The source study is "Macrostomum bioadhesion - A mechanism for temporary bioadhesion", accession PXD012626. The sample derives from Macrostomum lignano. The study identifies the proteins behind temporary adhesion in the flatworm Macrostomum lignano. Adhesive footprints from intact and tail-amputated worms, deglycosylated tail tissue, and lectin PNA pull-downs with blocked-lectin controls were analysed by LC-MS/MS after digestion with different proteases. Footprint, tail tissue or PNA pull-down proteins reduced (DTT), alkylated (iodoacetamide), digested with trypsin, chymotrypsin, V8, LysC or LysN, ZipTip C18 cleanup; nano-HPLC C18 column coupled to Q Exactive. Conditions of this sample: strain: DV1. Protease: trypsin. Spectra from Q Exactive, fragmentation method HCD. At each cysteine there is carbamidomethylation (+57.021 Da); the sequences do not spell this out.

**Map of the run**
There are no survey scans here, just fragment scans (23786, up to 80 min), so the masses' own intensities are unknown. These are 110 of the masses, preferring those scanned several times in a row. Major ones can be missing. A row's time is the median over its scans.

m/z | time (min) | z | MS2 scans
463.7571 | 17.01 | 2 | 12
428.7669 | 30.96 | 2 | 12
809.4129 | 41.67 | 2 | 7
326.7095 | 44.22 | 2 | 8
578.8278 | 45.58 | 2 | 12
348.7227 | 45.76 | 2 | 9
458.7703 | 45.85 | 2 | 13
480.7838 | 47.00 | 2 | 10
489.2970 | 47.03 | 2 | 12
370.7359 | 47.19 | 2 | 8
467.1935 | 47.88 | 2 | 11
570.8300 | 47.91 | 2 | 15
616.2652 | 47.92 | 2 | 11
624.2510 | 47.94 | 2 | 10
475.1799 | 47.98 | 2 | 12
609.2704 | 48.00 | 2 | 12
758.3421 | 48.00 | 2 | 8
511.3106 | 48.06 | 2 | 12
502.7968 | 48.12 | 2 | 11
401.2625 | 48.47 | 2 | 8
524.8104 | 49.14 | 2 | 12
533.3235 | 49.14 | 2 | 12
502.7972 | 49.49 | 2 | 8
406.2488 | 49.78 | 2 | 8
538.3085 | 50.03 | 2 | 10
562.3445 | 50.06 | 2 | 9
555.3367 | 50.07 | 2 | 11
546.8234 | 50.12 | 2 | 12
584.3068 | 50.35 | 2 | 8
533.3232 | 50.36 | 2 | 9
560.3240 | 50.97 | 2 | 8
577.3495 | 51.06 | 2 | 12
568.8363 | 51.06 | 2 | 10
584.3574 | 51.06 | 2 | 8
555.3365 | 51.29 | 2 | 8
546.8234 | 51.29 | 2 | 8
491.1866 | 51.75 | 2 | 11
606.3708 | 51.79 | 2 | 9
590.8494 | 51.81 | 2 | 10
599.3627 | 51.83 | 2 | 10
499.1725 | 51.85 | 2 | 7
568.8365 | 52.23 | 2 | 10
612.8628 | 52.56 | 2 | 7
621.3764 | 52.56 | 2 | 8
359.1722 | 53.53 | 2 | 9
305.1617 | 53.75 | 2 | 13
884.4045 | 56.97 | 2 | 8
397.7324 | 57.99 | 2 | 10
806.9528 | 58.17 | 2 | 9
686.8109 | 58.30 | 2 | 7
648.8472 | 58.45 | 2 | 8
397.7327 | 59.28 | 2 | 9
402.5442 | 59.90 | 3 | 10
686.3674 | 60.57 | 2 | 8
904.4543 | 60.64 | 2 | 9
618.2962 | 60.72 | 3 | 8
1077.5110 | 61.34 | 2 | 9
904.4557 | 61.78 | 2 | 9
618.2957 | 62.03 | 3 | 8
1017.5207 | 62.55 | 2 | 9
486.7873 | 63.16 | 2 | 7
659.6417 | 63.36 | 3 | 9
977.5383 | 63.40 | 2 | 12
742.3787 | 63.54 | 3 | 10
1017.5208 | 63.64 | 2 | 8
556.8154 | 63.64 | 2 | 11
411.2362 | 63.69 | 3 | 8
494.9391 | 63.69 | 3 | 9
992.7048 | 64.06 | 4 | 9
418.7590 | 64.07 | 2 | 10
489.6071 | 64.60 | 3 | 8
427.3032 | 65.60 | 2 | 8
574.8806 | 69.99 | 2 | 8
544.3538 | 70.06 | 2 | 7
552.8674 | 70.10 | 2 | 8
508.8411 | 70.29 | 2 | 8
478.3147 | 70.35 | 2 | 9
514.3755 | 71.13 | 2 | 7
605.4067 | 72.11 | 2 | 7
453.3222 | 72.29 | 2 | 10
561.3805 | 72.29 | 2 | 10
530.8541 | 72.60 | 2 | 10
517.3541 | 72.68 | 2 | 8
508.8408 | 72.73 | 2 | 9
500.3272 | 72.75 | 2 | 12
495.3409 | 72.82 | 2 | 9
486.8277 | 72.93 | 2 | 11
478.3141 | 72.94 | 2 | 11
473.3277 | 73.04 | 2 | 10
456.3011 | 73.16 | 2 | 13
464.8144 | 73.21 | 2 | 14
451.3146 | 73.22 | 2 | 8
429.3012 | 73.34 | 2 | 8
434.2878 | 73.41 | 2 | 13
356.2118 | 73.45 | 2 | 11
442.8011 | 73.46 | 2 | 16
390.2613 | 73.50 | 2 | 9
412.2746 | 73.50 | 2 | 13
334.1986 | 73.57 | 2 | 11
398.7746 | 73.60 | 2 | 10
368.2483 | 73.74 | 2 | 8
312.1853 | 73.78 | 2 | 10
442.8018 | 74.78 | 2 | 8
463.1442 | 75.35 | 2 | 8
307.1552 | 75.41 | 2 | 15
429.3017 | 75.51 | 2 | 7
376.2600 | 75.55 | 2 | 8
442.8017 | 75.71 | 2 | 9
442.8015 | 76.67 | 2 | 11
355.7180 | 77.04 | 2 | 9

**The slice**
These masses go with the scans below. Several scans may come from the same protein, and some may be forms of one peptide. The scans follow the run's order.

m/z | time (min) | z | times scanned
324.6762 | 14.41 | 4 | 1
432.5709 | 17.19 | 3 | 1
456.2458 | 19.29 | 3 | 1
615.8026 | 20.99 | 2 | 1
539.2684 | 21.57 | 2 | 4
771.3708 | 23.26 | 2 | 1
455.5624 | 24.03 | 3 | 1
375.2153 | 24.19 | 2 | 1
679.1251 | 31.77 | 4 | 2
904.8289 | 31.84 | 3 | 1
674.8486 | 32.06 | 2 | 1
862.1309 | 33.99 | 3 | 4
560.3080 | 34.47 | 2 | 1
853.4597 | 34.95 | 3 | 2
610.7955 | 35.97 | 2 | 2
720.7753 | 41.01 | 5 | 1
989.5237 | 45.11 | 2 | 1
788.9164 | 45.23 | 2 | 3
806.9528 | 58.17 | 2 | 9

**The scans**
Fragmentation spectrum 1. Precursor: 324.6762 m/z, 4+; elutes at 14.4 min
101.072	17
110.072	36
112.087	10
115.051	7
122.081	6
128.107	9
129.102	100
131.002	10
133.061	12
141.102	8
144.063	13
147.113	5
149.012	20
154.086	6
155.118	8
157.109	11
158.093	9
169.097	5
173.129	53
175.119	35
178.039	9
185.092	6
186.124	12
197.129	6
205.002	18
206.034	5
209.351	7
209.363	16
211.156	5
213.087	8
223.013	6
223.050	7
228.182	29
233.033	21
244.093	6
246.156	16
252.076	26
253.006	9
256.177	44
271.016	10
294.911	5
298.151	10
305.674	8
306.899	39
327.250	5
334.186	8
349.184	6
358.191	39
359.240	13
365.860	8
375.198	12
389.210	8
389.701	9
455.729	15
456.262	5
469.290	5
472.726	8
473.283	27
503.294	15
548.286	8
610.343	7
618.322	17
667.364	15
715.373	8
Annotated peaks:
101.072 imm Q
110.072 imm H
112.087 imm R-NH3
157.109 y1-H2O
158.093 y1-NH3
173.129 a2
175.119 y1
246.156 y2
305.674 y5²⁺
334.186 y6²⁺
359.240 y3
365.860 y10³⁺
389.701 y7-NH3²⁺
455.729 y8²⁺
456.262 y4-NH3
473.283 y4
548.286 y10²⁺
610.343 y5
667.364 y6
Best hit: TVGKDQGHNLAR
Confidence: 99%
Source protein: Small monomeric GTPase (A0A1I8F891)

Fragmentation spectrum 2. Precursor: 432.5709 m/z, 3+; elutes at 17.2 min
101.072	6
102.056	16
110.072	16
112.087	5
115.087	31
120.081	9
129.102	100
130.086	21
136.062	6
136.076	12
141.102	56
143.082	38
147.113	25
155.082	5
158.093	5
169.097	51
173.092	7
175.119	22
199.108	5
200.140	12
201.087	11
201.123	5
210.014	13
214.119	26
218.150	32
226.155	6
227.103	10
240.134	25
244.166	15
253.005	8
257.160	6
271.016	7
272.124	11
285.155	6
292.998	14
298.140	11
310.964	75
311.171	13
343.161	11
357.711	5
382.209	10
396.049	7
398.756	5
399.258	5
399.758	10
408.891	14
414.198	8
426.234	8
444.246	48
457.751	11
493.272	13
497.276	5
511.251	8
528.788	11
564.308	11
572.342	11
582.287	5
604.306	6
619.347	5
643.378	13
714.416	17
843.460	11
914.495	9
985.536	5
Annotated peaks:
102.056 imm E
115.087 int AA-CO
129.102 y1-H2O
130.086 y1-NH3
141.102 a2
143.082 int AA
147.113 y1
169.097 b2
173.092 int AE-CO
199.108 int PE-CO
200.140 y2-H2O
201.087 int AE
201.123 y2-NH3
214.119 int AAA
218.150 y2
226.155 int KP
227.103 int PE
240.134 b3
272.124 int AAE
285.155 int AAAA
298.140 int PEA
311.171 b4
343.161 int AAAE
357.711 y7²⁺
382.209 b5
408.891 y13³⁺
426.234 y4-H2O
444.246 y4
457.751 y9²⁺
493.272 y10²⁺
511.251 int PAAAAE
528.788 y11²⁺
564.308 y12²⁺
572.342 y5
582.287 b7
643.378 y6
714.416 y7
843.460 y8
914.495 y9
985.536 y10
Best hit: APAAAAEAAKPEAK
Confidence: 99%
Source protein: Large ribosomal subunit protein P2 (BOX15_Mlig002575g3, A0A267EDL6)

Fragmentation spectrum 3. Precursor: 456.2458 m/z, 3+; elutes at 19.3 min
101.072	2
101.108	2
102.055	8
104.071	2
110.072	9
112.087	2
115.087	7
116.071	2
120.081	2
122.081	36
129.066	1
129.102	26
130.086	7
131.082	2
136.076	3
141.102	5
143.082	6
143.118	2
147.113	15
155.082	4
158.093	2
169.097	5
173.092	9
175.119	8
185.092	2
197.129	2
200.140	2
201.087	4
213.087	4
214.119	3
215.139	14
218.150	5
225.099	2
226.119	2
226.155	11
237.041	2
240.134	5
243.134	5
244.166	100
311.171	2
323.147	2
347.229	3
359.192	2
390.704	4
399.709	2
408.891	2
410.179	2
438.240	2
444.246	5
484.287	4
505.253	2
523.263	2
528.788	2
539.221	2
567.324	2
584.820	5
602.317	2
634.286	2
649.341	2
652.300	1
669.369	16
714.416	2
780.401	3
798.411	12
Relative to scan 2, the neutral mass is about 71.02 Da heavier. The peaks in common include that scan's y1, y2, y4, y7, y11²⁺ and y13³⁺.
Annotated peaks:
101.108 imm K
102.055 imm E
115.087 a2
129.102 y1-H2O
130.086 y1-NH3
143.082 b2
147.113 y1
200.140 y2-H2O
218.150 y2
240.134 b3
311.171 b4
408.891 y13³⁺
444.246 y4
528.788 y11²⁺
714.416 y7
Best hit: AAPAAAAEAAKPEAK
Confidence: 50%
Alternatives: QRRQEPQPEAK (25%)
Another sequence also explains some of the peaks.
Source protein: Large ribosomal subunit protein P2 (BOX15_Mlig002575g3, A0A267EDL6), if the peptide is right

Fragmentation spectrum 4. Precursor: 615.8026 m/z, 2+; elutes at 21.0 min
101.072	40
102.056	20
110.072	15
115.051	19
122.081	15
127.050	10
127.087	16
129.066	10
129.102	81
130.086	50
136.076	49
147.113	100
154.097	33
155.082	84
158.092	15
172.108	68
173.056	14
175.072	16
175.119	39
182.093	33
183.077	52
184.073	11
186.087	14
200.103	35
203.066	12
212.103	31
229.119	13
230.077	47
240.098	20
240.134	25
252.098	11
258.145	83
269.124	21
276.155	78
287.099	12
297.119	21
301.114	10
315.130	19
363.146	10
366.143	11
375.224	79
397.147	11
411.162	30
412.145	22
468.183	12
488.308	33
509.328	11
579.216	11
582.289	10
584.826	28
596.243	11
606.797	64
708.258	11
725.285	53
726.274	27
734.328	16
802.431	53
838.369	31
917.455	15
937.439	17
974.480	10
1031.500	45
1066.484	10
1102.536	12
Annotated peaks:
101.072 a1
102.056 imm E
115.051 int GG
129.066 int AG
129.102 y1-H2O
130.086 y1-NH3
147.113 y1
158.092 int GQ-CO
172.108 a2
173.056 int GD
182.093 b2-H2O
183.077 b2-NH3
186.087 int GQ
200.103 b2
229.119 int VE
230.077 int GGD
240.098 b3-NH3
258.145 y2-H2O
276.155 y2
287.099 int GGDG
297.119 b4-NH3
301.114 int DGQ
315.130 int GQE
375.224 y3
411.162 b5-H2O
412.145 b5-NH3
468.183 b6-H2O
488.308 y4
596.243 b7-H2O
606.797 parent-H2O²⁺
725.285 b8-H2O
726.274 b8-NH3
802.431 y7
838.369 b9-H2O
917.455 y8
937.439 b10-H2O
974.480 y9
1031.500 y10
1066.484 b11-H2O
1102.536 y11
Best hit: QAGGDGQEIVEK
Confidence: 99%
Source protein: Uncharacterized protein (BOX15_Mlig003433g1, A0A267EUT6)

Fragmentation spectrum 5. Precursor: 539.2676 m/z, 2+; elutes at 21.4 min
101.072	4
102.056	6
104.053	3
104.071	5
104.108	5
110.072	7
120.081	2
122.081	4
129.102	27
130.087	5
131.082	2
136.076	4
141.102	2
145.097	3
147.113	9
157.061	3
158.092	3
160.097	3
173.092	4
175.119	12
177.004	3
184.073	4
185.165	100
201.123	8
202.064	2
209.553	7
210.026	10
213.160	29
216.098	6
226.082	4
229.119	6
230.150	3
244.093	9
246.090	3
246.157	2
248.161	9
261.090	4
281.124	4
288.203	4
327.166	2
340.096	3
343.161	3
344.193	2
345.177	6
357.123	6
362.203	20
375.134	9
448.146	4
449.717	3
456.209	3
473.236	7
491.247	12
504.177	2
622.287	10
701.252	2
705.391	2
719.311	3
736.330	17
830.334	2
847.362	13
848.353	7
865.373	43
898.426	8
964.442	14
Annotated peaks:
102.056 imm E
104.053 imm M
129.102 y1-H2O
130.087 y1-NH3
147.113 y1
185.165 a2
201.123 int VE-CO
213.160 b2
216.098 int NT
226.082 int EN-H2O
229.119 int VE
230.150 y2-H2O
244.093 int EN
246.090 int NM
248.161 y2
261.090 int ME
343.161 int VEN
344.193 y3-H2O
345.177 y3-NH3
357.123 int ENM-H2O
362.203 y3
375.134 int ENM
473.236 y4-H2O
491.247 y4
504.177 int ENME
622.287 y5
736.330 y6
847.362 y7-H2O
848.353 y7-NH3
865.373 y7
964.442 y8
Best hit: IVENMENTK
Confidence: 99%
Source protein: Uncharacterized protein (BOX15_Mlig031165g1, A0A267DNS2)

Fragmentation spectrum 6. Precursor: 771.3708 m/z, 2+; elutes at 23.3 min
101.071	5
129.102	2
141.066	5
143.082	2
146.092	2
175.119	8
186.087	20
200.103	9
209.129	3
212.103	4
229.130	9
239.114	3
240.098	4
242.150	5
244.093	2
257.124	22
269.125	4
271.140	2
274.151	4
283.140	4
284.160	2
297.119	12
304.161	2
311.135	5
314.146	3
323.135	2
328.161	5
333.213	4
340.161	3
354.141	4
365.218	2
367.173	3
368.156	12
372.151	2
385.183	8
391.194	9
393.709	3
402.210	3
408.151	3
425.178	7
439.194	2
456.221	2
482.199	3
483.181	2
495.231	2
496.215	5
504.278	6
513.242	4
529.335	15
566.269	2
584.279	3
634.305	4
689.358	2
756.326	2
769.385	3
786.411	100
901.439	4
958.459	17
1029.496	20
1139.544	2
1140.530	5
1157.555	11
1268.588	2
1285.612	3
Annotated peaks:
101.071 imm Q
143.082 int AA
175.119 y1
186.087 b3
200.103 int AQ
229.130 a4
239.114 b4-H2O
242.150 int QL
244.093 int AGD
257.124 b4
271.140 int AAQ
283.140 int PGQ
304.161 y2
328.161 int AQQ
367.173 b5-H2O
368.156 b5-NH3
372.151 int QAGD
385.183 b5
391.194 y3
495.231 b6-H2O
496.215 b6-NH3
504.278 y4
513.242 b6
566.269 b7-H2O
584.279 b7
634.305 y12-H2O²⁺
689.358 y6
756.326 b9
769.385 y7-NH3
786.411 y7
901.439 y8
958.459 y9
1029.496 y10
1139.544 y11-H2O
1140.530 y11-NH3
1157.555 y11
1268.588 y12-NH3
1285.612 y12
Best hit: GGAAQQAGDPGQLSER
Confidence: 99%
Source protein: Uncharacterized protein (BOX15_Mlig017562g1, A0A267ENM9)

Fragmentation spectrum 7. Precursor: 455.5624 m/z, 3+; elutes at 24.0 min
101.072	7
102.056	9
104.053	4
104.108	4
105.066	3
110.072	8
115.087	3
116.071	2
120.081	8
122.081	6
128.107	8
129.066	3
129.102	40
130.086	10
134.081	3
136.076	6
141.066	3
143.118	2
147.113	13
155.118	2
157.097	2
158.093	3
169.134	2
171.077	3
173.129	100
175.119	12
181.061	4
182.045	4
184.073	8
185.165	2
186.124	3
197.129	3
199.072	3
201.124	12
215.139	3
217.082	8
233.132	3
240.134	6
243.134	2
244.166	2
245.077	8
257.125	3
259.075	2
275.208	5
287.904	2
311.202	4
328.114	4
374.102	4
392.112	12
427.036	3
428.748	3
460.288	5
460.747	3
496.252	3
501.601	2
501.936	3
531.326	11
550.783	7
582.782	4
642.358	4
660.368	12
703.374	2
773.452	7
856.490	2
Annotated peaks:
101.072 imm Q
102.056 imm E
104.053 imm M
129.066 int AG
129.102 y1-H2O
130.086 y1-NH3
147.113 y1
173.129 a2
201.124 b2
215.139 int IE-CO
217.082 int DE-CO
243.134 int IE
245.077 int DE
257.125 int AGQ
275.208 y2
374.102 int DEM(+15.99)-H2O
392.112 int DEM(+15.99)
428.748 y8-CH4SO²⁺
460.288 y4
460.747 y8²⁺
531.326 y5
550.783 y10-CH4SO²⁺
582.782 y10²⁺
642.358 y6-H2O
660.368 y6
773.452 y7
856.490 y8-CH4SO
Best hit: SIDEM(+15.99)IEAGQKK
Confidence: 99%
Source protein: Large ribosomal subunit protein P2 (BOX15_Mlig002575g3, A0A267EDL6)

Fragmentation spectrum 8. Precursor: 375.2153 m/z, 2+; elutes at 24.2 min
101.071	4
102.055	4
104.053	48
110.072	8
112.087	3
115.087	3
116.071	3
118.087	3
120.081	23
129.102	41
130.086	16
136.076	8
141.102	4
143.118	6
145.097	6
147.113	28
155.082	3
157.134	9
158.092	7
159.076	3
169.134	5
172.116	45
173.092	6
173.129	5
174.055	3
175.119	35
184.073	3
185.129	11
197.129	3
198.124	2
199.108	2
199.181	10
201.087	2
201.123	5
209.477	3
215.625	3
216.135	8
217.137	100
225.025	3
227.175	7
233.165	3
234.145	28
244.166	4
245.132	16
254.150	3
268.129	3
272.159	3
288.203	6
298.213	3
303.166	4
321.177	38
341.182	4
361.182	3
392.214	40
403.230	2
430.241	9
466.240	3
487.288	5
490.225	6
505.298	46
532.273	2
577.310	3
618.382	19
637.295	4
Annotated peaks:
104.053 imm M
129.102 y1-H2O
130.086 y1-NH3
147.113 y1
157.134 int IA-CO
159.076 int AS
185.129 int IA
199.181 int LI-CO
216.135 y2-H2O
217.137 a2
227.175 int LI
234.145 y2
245.132 b2
254.150 int IAS-H2O
272.159 int IAS
298.213 int LIA
303.166 y3-H2O
321.177 y3
392.214 y4
487.288 y5-H2O
505.298 y5
618.382 y6
Best hit: MLIASSK
Confidence: 99%
Source protein: ADF-H domain-containing protein (A0A1I8J914)

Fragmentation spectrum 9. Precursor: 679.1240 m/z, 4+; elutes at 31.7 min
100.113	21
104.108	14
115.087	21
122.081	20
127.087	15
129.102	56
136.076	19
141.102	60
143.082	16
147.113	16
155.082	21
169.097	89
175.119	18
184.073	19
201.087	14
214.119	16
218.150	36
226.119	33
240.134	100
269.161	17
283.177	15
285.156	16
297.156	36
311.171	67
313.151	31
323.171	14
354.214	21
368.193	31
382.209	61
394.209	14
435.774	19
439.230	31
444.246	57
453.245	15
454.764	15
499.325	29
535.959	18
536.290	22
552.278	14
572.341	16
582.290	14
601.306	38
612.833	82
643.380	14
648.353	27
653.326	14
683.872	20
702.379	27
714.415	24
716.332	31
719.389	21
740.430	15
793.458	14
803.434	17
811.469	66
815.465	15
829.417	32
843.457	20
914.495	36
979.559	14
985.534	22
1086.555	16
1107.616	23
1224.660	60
Annotated peaks:
129.102 y1-H2O
147.113 y1
214.119 int AAA
218.150 y2
226.119 int GAP
240.134 int APA
285.156 int AAAA
297.156 int GAPA
311.171 int APAA
313.151 int PSGA
382.209 int PAAAA
394.209 int PAAGP
444.246 y4
454.764 b10²⁺
499.325 b5
535.959 y18³⁺
536.290 y18³⁺+i
572.341 y5
612.833 y13²⁺
643.380 y6
648.353 y14²⁺
683.872 y15²⁺
714.415 y7
719.389 y16²⁺
740.430 b8
793.458 b9-H2O
803.434 y18²⁺
811.469 b9
843.457 y8
914.495 y9
979.559 b11
985.534 y10
1107.616 b13
1224.660 y13
Best hit: KLASVPSGAPAAGPAAAAPAAAAEAAKPEAK selected as M+1
Confidence: 99%
Source protein: Large ribosomal subunit protein P2 (BOX15_Mlig002575g3, A0A267EDL6)

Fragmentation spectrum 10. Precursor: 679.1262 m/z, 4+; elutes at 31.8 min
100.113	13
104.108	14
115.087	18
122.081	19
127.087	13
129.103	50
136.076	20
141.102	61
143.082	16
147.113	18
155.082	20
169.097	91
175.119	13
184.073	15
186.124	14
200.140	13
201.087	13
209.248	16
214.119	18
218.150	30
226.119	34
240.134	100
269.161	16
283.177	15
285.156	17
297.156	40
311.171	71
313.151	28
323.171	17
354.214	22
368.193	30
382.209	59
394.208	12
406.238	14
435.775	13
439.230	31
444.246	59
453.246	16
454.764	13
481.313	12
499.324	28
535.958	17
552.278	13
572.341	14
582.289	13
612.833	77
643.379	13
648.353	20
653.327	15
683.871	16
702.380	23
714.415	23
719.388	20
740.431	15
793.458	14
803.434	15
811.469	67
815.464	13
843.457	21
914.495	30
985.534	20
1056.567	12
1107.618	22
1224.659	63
Annotated peaks:
129.103 y1-H2O
147.113 y1
200.140 y2-H2O
214.119 int AAA
218.150 y2
226.119 int GAP
240.134 int APA
285.156 int AAAA
297.156 int GAPA
311.171 int APAA
313.151 int PSGA
382.209 int PAAAA
394.208 int PAAGP
406.238 b9²⁺
444.246 y4
454.764 b10²⁺
481.313 b5-H2O
499.324 b5
535.958 y18³⁺
572.341 y5
612.833 y13²⁺
643.379 y6
648.353 y14²⁺
683.871 y15²⁺
714.415 y7
719.388 y16²⁺
740.431 b8
793.458 b9-H2O
803.434 y18²⁺
811.469 b9
843.457 y8
914.495 y9
985.534 y10
1056.567 y11
1107.618 b13
1224.659 y13
Best hit: KLASVPSGAPAAGPAAAAPAAAAEAAKPEAK selected as M+1
Confidence: 99%
Source protein: Large ribosomal subunit protein P2 (BOX15_Mlig002575g3, A0A267EDL6)

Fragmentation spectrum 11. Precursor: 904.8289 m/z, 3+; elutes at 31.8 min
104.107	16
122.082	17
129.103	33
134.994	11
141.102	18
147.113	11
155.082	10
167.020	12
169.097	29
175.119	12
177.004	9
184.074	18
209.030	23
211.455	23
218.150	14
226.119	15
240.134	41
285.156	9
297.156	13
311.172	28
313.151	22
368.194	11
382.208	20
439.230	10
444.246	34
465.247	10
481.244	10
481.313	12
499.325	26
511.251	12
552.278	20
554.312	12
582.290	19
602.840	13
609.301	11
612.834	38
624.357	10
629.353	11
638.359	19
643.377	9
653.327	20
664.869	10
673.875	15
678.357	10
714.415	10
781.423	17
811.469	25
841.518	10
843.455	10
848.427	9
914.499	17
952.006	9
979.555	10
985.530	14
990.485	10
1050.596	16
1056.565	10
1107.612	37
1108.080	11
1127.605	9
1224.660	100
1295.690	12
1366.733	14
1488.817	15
Against scan 2, the neutral mass is about 1416.77 Da heavier. The peaks in common include scan 2's y1, y2, y4, y6, y7, y8, y9 and y10.
Annotated peaks:
129.103 y1-H2O
141.102 int AP-CO
147.113 y1
155.082 int GP
169.097 int AP
218.150 y2
226.119 int GAP
240.134 int APA
285.156 int AAAA
297.156 int GAPA
311.172 int APAA
313.151 int PSGA
382.208 int PAAAA
444.246 y4
465.247 int PAAGPA
481.244 int PSGAPA
481.313 b5-H2O
499.325 b5
511.251 int PAAAAE
554.312 b13²⁺
602.840 b14²⁺
612.834 y13²⁺
629.353 b15-H2O²⁺
638.359 b15²⁺
643.377 y6
664.869 b16-H2O²⁺
673.875 b16²⁺
714.415 y7
811.469 b9
843.455 y8
914.499 y9
979.555 b11
985.530 y10
1050.596 b12
1056.565 y11
1107.612 b13
1127.605 y12
1224.660 y13
1295.690 y14
1366.733 y15
1488.817 b18
Best hit: KLASVPSGAPAAGPAAAAPAAAAEAAKPEAK
Confidence: 99%
Source protein: Large ribosomal subunit protein P2 (BOX15_Mlig002575g3, A0A267EDL6)

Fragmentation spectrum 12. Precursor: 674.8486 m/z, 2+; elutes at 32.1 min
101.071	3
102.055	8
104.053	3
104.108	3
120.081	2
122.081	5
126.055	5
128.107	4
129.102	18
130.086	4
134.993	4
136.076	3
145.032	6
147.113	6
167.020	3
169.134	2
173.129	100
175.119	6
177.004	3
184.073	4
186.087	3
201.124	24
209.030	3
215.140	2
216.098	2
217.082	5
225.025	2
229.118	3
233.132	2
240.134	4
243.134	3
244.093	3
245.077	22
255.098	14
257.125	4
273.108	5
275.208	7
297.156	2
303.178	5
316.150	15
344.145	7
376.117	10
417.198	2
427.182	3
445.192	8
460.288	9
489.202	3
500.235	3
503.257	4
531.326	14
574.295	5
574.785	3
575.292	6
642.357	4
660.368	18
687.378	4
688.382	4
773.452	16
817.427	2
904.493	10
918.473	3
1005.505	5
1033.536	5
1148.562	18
Relative to scan 7, this peptide measures about 15.98 Da lighter. Shared peaks include that scan's b2, y1, y2, y4, y5, y6 and y7. Shifted by that mass, divided by the ion's charge: that scan's y10²⁺ to 574.785.
Annotated peaks:
101.071 imm Q
102.055 imm E
104.053 imm M
129.102 y1-H2O
130.086 y1-NH3
147.113 y1
173.129 a2
186.087 int GQ
201.124 b2
215.140 int IE-CO
217.082 int DE-CO
229.118 int ID
243.134 int IE
245.077 int DE
257.125 int AGQ
275.208 y2
316.150 b3
376.117 int DEM
417.198 a4
427.182 b4-H2O
445.192 b4
460.288 y4
489.202 int IDEM
531.326 y5
574.785 y10²⁺
642.357 y6-H2O
660.368 y6
773.452 y7
904.493 y8
1033.536 y9
1148.562 y10
Best hit: SIDEMIEAGQKK
Confidence: 90%
Source protein: Large ribosomal subunit protein P2 (BOX15_Mlig002575g3, A0A267EDL6)

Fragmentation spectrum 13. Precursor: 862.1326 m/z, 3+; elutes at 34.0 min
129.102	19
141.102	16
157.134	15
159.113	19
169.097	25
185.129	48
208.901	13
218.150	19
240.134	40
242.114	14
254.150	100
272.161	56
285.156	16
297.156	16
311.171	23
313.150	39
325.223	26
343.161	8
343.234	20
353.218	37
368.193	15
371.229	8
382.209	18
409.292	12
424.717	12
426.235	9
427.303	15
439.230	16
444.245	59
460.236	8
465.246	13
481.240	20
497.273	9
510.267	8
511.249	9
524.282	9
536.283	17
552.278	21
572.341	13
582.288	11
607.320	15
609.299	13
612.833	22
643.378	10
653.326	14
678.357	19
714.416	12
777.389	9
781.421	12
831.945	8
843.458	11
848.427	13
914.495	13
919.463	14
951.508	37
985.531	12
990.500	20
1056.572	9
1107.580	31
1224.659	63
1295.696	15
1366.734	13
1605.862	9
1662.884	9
Against scan 11, this peptide measures about 128.09 Da lighter. Shared peaks include that scan's y8, y9, y10, y11, y13, y13²⁺, y14 and y15. Moved by the same mass: scan 11's b5 to 371.229 (b4 here).
Annotated peaks:
129.102 y1-H2O
141.102 int AP-CO
157.134 a2
169.097 int AP
185.129 b2
218.150 y2
240.134 int APA
242.114 int PSG
254.150 b3-H2O
272.161 b3
285.156 int AAAA
297.156 int GAPA
311.171 int APAA
313.150 int PSGA
343.161 int AAAE
343.234 a4
353.218 b4-H2O
371.229 b4
382.209 int PAAAA
426.235 y4-H2O
444.245 y4
465.246 int PAAGPA
481.240 int PSGAPA
511.249 int PAAAAE
572.341 y5
612.833 y13²⁺
643.378 y6
714.416 y7
831.945 y19²⁺
843.458 y8
914.495 y9
951.508 y22²⁺
985.531 y10
1056.572 y11
1107.580 y26²⁺
1224.659 y13
1295.696 y14
1366.734 y15
1605.862 y18
1662.884 y19
Best hit: LASVPSGAPAAGPAAAAPAAAAEAAKPEAK
Confidence: 99%
Source protein: Large ribosomal subunit protein P2 (BOX15_Mlig002575g3, A0A267EDL6)

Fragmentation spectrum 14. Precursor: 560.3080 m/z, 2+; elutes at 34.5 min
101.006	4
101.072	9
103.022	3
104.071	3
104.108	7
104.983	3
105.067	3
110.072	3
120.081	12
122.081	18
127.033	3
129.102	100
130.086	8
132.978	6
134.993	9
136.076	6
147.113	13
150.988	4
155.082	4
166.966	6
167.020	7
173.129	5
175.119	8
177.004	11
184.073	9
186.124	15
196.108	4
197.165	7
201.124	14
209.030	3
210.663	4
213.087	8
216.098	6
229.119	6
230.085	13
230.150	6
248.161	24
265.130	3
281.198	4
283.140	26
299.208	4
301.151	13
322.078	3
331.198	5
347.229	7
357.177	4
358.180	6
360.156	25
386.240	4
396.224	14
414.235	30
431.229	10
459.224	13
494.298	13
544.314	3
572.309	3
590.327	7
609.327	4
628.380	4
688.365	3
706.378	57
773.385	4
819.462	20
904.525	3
Annotated peaks:
120.081 imm F
129.102 y1-H2O
130.086 y1-NH3
147.113 y1
230.150 y2-H2O
248.161 y2
283.140 b3-H2O
299.208 int GKL
301.151 b3
347.229 y3
360.156 int PDF
386.240 a4
396.224 b4-H2O
414.235 b4
459.224 int PDFV
494.298 y4
609.327 y5
688.365 y6-H2O
706.378 y6
773.385 b7
819.462 y7
Best hit: DGKLPDFVTK
Confidence: 99%
Source protein: Uncharacterized protein (BOX15_Mlig003433g1, A0A267EUT6)

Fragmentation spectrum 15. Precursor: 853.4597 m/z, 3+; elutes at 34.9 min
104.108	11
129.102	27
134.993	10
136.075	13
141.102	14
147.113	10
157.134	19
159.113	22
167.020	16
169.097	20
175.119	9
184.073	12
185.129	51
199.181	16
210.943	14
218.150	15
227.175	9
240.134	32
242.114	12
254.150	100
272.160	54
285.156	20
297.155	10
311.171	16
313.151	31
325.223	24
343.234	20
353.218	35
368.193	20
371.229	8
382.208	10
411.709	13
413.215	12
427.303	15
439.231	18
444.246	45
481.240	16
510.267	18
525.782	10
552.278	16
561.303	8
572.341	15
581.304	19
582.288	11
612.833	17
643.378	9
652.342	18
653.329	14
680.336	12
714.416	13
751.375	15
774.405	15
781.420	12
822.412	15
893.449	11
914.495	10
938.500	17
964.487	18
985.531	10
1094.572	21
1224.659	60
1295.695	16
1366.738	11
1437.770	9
Against scan 2, the neutral mass is about 1262.67 Da heavier. Shared peaks include that scan's y1, y2, y4, y5, y6, y7, y9 and y10.
Annotated peaks:
129.102 y1-H2O
141.102 int AP-CO
147.113 y1
157.134 a2
169.097 int AP
185.129 b2
218.150 y2
240.134 int APA
242.114 int PSG
254.150 b3-H2O
272.160 b3
285.156 int AAAA
297.155 int GAPA
311.171 int APAA
313.151 int PSGA
343.234 a4
353.218 b4-H2O
368.193 int PAAGA
371.229 b4
382.208 int PAAAA
439.231 int PAAGAA
444.246 y4
481.240 int PSGAPA
572.341 y5
612.833 y13²⁺
643.378 y6
714.416 y7
781.420 y18-H2O²⁺
914.495 y9
938.500 y22²⁺
985.531 y10
1094.572 y26²⁺
1224.659 y13
1295.695 y14
1366.738 y15
1437.770 y16
Best hit: LASVPSGAPAAGAAAAAPAAAAEAAKPEAK
Confidence: 99%
Source protein: a variant or close relative of Large ribosomal subunit protein P2 (BOX15_Mlig002575g3, A0A267EDL6)

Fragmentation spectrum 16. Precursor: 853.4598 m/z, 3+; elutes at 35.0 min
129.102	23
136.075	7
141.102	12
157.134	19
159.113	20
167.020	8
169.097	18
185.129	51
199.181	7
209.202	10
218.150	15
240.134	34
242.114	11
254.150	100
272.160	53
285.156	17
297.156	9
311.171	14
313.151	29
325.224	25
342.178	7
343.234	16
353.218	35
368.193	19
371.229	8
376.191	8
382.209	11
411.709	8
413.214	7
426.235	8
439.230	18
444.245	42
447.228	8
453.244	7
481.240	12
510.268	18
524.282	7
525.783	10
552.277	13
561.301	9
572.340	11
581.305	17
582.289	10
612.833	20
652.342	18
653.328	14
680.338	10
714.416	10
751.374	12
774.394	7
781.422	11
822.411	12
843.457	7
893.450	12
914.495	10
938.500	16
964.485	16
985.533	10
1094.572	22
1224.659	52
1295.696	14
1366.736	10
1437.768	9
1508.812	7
The same precursor as scan 15 and at about the same time. The peaks in common include that scan's y10, y13, y13²⁺, y14, y15, y16, y22²⁺ and y26²⁺.
Annotated peaks:
129.102 y1-H2O
141.102 int AP-CO
157.134 a2
169.097 int AP
185.129 b2
218.150 y2
240.134 int APA
242.114 int PSG
254.150 b3-H2O
272.160 b3
285.156 int AAAA
297.156 int GAPA
311.171 int APAA
313.151 int PSGA
343.234 a4
353.218 b4-H2O
368.193 int PAAGA
371.229 b4
382.209 int PAAAA
426.235 y4-H2O
439.230 int PAAGAA
444.245 y4
481.240 int PSGAPA
572.340 y5
612.833 y13²⁺
714.416 y7
781.422 y18-H2O²⁺
843.457 y8
914.495 y9
938.500 y22²⁺
985.533 y10
1094.572 y26²⁺
1224.659 y13
1295.696 y14
1366.736 y15
1437.768 y16
1508.812 y17
Best hit: LASVPSGAPAAGAAAAAPAAAAEAAKPEAK
Confidence: 99%
Source protein: a variant or close relative of Large ribosomal subunit protein P2 (BOX15_Mlig002575g3, A0A267EDL6)

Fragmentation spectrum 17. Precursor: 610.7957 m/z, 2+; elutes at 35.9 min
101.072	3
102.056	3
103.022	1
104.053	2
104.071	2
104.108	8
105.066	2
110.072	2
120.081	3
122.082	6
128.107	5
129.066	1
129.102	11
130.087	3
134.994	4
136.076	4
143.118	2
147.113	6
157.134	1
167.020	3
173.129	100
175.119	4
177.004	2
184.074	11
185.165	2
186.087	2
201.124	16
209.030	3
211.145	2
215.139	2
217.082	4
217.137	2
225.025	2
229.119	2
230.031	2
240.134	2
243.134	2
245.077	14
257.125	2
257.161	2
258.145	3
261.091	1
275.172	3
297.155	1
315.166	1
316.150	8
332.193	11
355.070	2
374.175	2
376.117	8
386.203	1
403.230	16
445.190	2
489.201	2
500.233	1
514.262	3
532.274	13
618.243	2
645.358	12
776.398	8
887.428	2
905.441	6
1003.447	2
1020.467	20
Compared with scan 12, this peptide measures about 128.11 Da lighter. Recurring here: that scan's b2, b3, b4 and y1. Shifted by that mass: that scan's y5 to 403.230 (y4 here), y6 to 532.274 (y5 here), y7 to 645.358 (y6 here), y8 to 776.398 (y7 here), y9 to 905.441 (y8 here).
Annotated peaks:
101.072 imm Q
102.056 imm E
104.053 imm M
129.066 int AG
129.102 y1-H2O
130.087 y1-NH3
147.113 y1
173.129 a2
186.087 int GQ
201.124 b2
215.139 int IE-CO
217.082 int DE-CO
229.119 int ID
243.134 int IE
245.077 int DE
257.125 int AGQ
257.161 y2-H2O
258.145 y2-NH3
261.091 int EM
275.172 y2
315.166 y3-NH3
316.150 b3
332.193 y3
374.175 int EMI
376.117 int DEM
386.203 y4-NH3
403.230 y4
445.190 b4
489.201 int IDEM
514.262 y5-H2O
532.274 y5
645.358 y6
776.398 y7
887.428 y8-H2O
905.441 y8
1003.447 y9-NH3
1020.467 y9
Best hit: SIDEMIEAGQK
Confidence: 99%
Source protein: Large ribosomal subunit protein P2 (BOX15_Mlig002575g3, A0A267EDL6)

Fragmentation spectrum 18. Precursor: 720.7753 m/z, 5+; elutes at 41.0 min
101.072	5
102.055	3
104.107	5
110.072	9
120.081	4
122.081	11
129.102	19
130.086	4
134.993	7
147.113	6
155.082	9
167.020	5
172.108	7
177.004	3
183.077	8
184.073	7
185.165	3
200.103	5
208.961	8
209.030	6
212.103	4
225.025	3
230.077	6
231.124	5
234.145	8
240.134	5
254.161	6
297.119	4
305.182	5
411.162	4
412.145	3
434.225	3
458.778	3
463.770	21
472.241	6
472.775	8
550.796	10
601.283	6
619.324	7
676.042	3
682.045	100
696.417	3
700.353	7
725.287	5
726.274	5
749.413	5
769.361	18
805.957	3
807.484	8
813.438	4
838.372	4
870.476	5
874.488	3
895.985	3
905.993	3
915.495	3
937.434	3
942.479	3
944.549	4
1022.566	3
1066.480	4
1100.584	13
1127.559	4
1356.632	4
Annotated peaks:
101.072 a1
102.055 imm E
110.072 imm H
129.102 y1-H2O
130.086 y1-NH3
147.113 y1
172.108 a2
183.077 b2-NH3
200.103 b2
230.077 int GGD
234.145 y2
254.161 int PR
297.119 b4-NH3
305.182 y3
411.162 b5-H2O
412.145 b5-NH3
434.225 y4
472.241 int KIDD
550.796 y10²⁺
619.324 y11²⁺
682.045 y19³⁺
725.287 b8-H2O
726.274 b8-NH3
769.361 b15-H2O²⁺
838.372 b9-H2O
874.488 y8
895.985 y17²⁺
937.434 b10-H2O
1022.566 y19²⁺
1066.480 b11-H2O
1100.584 y10
Best hit: QAGGDGQEIVEKIDDPRPTIGGKHPEDVLIEASK selected as M+1
Confidence: 90%
Source protein: Uncharacterized protein (BOX15_Mlig003433g1, A0A267EUT6)

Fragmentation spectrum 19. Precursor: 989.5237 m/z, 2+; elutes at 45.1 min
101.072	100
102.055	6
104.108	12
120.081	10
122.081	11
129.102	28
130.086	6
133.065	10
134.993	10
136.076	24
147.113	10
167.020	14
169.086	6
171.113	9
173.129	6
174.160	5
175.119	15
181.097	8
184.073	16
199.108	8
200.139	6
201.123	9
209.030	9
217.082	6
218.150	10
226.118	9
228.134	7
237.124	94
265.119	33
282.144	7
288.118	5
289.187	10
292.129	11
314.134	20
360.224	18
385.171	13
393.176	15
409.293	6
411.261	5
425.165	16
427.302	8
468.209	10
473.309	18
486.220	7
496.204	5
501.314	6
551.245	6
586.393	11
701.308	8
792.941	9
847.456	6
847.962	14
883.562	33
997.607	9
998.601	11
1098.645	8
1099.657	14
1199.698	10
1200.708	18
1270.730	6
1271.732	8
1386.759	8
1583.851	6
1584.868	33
Annotated peaks: none made
Best hit: unassigned

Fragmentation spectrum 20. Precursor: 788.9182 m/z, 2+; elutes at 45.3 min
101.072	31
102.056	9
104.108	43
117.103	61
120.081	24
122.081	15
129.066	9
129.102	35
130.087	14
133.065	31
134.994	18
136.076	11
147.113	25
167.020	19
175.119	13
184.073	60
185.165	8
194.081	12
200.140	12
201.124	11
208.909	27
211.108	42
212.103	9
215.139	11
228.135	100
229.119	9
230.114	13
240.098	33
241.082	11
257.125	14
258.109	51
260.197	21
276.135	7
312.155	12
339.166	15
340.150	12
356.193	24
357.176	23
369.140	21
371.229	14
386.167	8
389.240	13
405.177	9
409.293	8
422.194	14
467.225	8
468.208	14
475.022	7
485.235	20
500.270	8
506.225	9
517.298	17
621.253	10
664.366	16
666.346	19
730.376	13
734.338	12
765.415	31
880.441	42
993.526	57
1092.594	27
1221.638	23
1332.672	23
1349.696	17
Annotated peaks:
101.072 imm Q
102.056 imm E
120.081 imm F
129.102 y1-H2O
130.087 y1-NH3
147.113 y1
200.140 a2
201.124 int EV-CO
211.108 b2-NH3
228.135 b2
229.119 int EV
230.114 int QE-CO
240.098 int QE-H2O
257.125 int QQ
258.109 int QE
260.197 y2
276.135 int FQ
339.166 b3-NH3
356.193 b3
357.176 int QEV
371.229 y3-H2O
386.167 int QQE
389.240 y3
405.177 int FQE
467.225 b4-H2O
468.208 b4-NH3
485.235 b4
500.270 y4-NH3
506.225 int TFQE
517.298 y4
664.366 y5
666.346 y11-H2O²⁺
730.376 y12-H2O²⁺
765.415 y6
880.441 y7
993.526 y8
1092.594 y9
1221.638 y10
1332.672 y11-NH3
1349.696 y11
Best hit: VQQEVLDTFQEIK
Confidence: 99%
Source protein: ADF-H domain-containing protein (A0A1I8J914)

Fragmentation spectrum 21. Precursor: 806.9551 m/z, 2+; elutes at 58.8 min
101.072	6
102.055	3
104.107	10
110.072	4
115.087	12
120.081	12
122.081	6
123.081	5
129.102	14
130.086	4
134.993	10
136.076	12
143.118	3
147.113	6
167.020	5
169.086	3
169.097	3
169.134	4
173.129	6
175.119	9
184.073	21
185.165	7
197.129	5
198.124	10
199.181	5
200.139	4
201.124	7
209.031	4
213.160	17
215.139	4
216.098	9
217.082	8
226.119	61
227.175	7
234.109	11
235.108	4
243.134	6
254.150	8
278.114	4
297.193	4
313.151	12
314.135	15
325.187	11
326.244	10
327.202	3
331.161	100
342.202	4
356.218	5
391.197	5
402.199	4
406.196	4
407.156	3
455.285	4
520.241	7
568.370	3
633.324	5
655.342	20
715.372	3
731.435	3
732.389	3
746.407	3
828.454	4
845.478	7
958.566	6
Annotated peaks:
101.072 imm Q
102.055 imm E
136.076 imm Y
169.097 int AP
169.134 int PV-CO
185.165 a2
197.129 int PV
198.124 int PQ-CO
199.181 int LI-CO
213.160 b2
215.139 int LE-CO
216.098 y2-H2O
217.082 y2-NH3
226.119 int PQ
227.175 int LI
234.109 y2
243.134 int LE
254.150 int PVG
278.114 int YN
313.151 y3-H2O
314.135 y3-NH3
325.187 int NIP
326.244 b3
331.161 y3
356.218 int ILE
391.197 int YNI
402.199 y4
406.196 int LEY
407.156 int EYN
520.241 int LEYN
568.370 b5
655.342 y7
731.435 b6
828.454 b7-NH3
845.478 b7
958.566 b8
Best hit: VLILEYNIPVGAPQS
Confidence: 99%
Source protein: Uncharacterized protein (BOX15_Mlig031165g1, A0A267DNS2)

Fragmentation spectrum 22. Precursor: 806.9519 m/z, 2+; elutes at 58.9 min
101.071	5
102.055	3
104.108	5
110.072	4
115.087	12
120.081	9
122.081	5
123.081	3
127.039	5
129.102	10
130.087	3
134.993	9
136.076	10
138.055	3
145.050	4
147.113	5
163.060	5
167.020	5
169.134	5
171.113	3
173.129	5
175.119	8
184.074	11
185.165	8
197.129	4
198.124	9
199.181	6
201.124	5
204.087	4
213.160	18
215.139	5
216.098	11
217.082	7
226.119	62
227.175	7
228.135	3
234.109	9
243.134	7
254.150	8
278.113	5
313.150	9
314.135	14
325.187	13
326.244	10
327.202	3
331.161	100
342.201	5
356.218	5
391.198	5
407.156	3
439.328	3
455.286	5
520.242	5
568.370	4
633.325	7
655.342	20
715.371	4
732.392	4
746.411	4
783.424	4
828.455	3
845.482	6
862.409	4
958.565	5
The same precursor as scan 21 and at about the same time. The peaks in common include that scan's b2, b3, b5, b7, b8, y2, y3 and y7.
Annotated peaks:
101.071 imm Q
102.055 imm E
136.076 imm Y
169.134 int PV-CO
185.165 a2
197.129 int PV
198.124 int PQ-CO
199.181 int LI-CO
213.160 b2
215.139 int LE-CO
216.098 y2-H2O
217.082 y2-NH3
226.119 int PQ
227.175 int LI
228.135 int NI
234.109 y2
243.134 int LE
254.150 int PVG
278.113 int YN
313.150 y3-H2O
314.135 y3-NH3
325.187 int NIP
326.244 b3
331.161 y3
356.218 int ILE
391.198 int YNI
407.156 int EYN
439.328 b4
520.242 int LEYN
568.370 b5
655.342 y7
828.455 b7-NH3
845.482 b7
958.565 b8
Best hit: VLILEYNIPVGAPQS
Confidence: 99%
Source protein: Uncharacterized protein (BOX15_Mlig031165g1, A0A267DNS2)

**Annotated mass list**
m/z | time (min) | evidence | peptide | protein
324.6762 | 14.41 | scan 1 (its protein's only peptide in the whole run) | TVGKDQGHNLAR | Small monomeric GTPase (A0A1I8F891) (rests on one peptide)
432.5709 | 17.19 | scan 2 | APAAAAEAAKPEAK | Large ribosomal subunit protein P2 (A0A267EDL6)
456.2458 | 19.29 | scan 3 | AAPAAAAEAAKPEAK (uncertain) | Large ribosomal subunit protein P2 (A0A267EDL6), if the peptide is right
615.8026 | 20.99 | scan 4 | QAGGDGQEIVEK | Uncharacterized protein (A0A267EUT6)
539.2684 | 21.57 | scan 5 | IVENMENTK | Uncharacterized protein (A0A267DNS2)
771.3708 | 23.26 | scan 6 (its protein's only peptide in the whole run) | GGAAQQAGDPGQLSER | Uncharacterized protein (A0A267ENM9) (rests on one peptide)
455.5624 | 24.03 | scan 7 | SIDEM(+15.99)IEAGQKK | Large ribosomal subunit protein P2 (A0A267EDL6)
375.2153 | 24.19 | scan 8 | MLIASSK | ADF-H domain-containing protein (A0A1I8J914)
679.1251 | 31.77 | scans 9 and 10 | KLASVPSGAPAAGPAAAAPAAAAEAAKPEAK selected as M+1 | Large ribosomal subunit protein P2 (A0A267EDL6)
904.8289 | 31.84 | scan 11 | KLASVPSGAPAAGPAAAAPAAAAEAAKPEAK | Large ribosomal subunit protein P2 (A0A267EDL6)
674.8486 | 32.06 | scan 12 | SIDEMIEAGQKK | Large ribosomal subunit protein P2 (A0A267EDL6)
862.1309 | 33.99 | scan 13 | LASVPSGAPAAGPAAAAPAAAAEAAKPEAK | Large ribosomal subunit protein P2 (A0A267EDL6)
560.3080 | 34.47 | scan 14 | DGKLPDFVTK | Uncharacterized protein (A0A267EUT6)
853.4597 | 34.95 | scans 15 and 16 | LASVPSGAPAAGAAAAAPAAAAEAAKPEAK | a variant or close relative of Large ribosomal subunit protein P2 (A0A267EDL6)
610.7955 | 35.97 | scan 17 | SIDEMIEAGQK | Large ribosomal subunit protein P2 (A0A267EDL6)
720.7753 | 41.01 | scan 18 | QAGGDGQEIVEKIDDPRPTIGGKHPEDVLIEASK selected as M+1 | Uncharacterized protein (A0A267EUT6)
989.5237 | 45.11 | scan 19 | unlabelled | -
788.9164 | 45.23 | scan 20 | VQQEVLDTFQEIK | ADF-H domain-containing protein (A0A1I8J914)
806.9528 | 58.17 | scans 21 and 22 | VLILEYNIPVGAPQS | Uncharacterized protein (A0A267DNS2)

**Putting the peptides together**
- Scans 2, 7, 9, 10, 11, 12, 13, 15, 16 and 17: 6 peptides of Large ribosomal subunit protein P2 (BOX15_Mlig002575g3, A0A267EDL6) or of its close relatives. Scan 3 may belong here too.
- Scans 4, 14 and 18: 3 peptides of Uncharacterized protein (BOX15_Mlig003433g1, A0A267EUT6). These scans cover residues 153-196 of its 235 residues.
- Scans 5, 21 and 22: 2 peptides of Uncharacterized protein (BOX15_Mlig031165g1, A0A267DNS2). These scans cover residues 56-64 and 98-112 of its 120 residues.
- Scans 8 and 20: 2 peptides of ADF-H domain-containing protein (A0A1I8J914). These scans cover residues 11-23 and 107-113 of its 152 residues.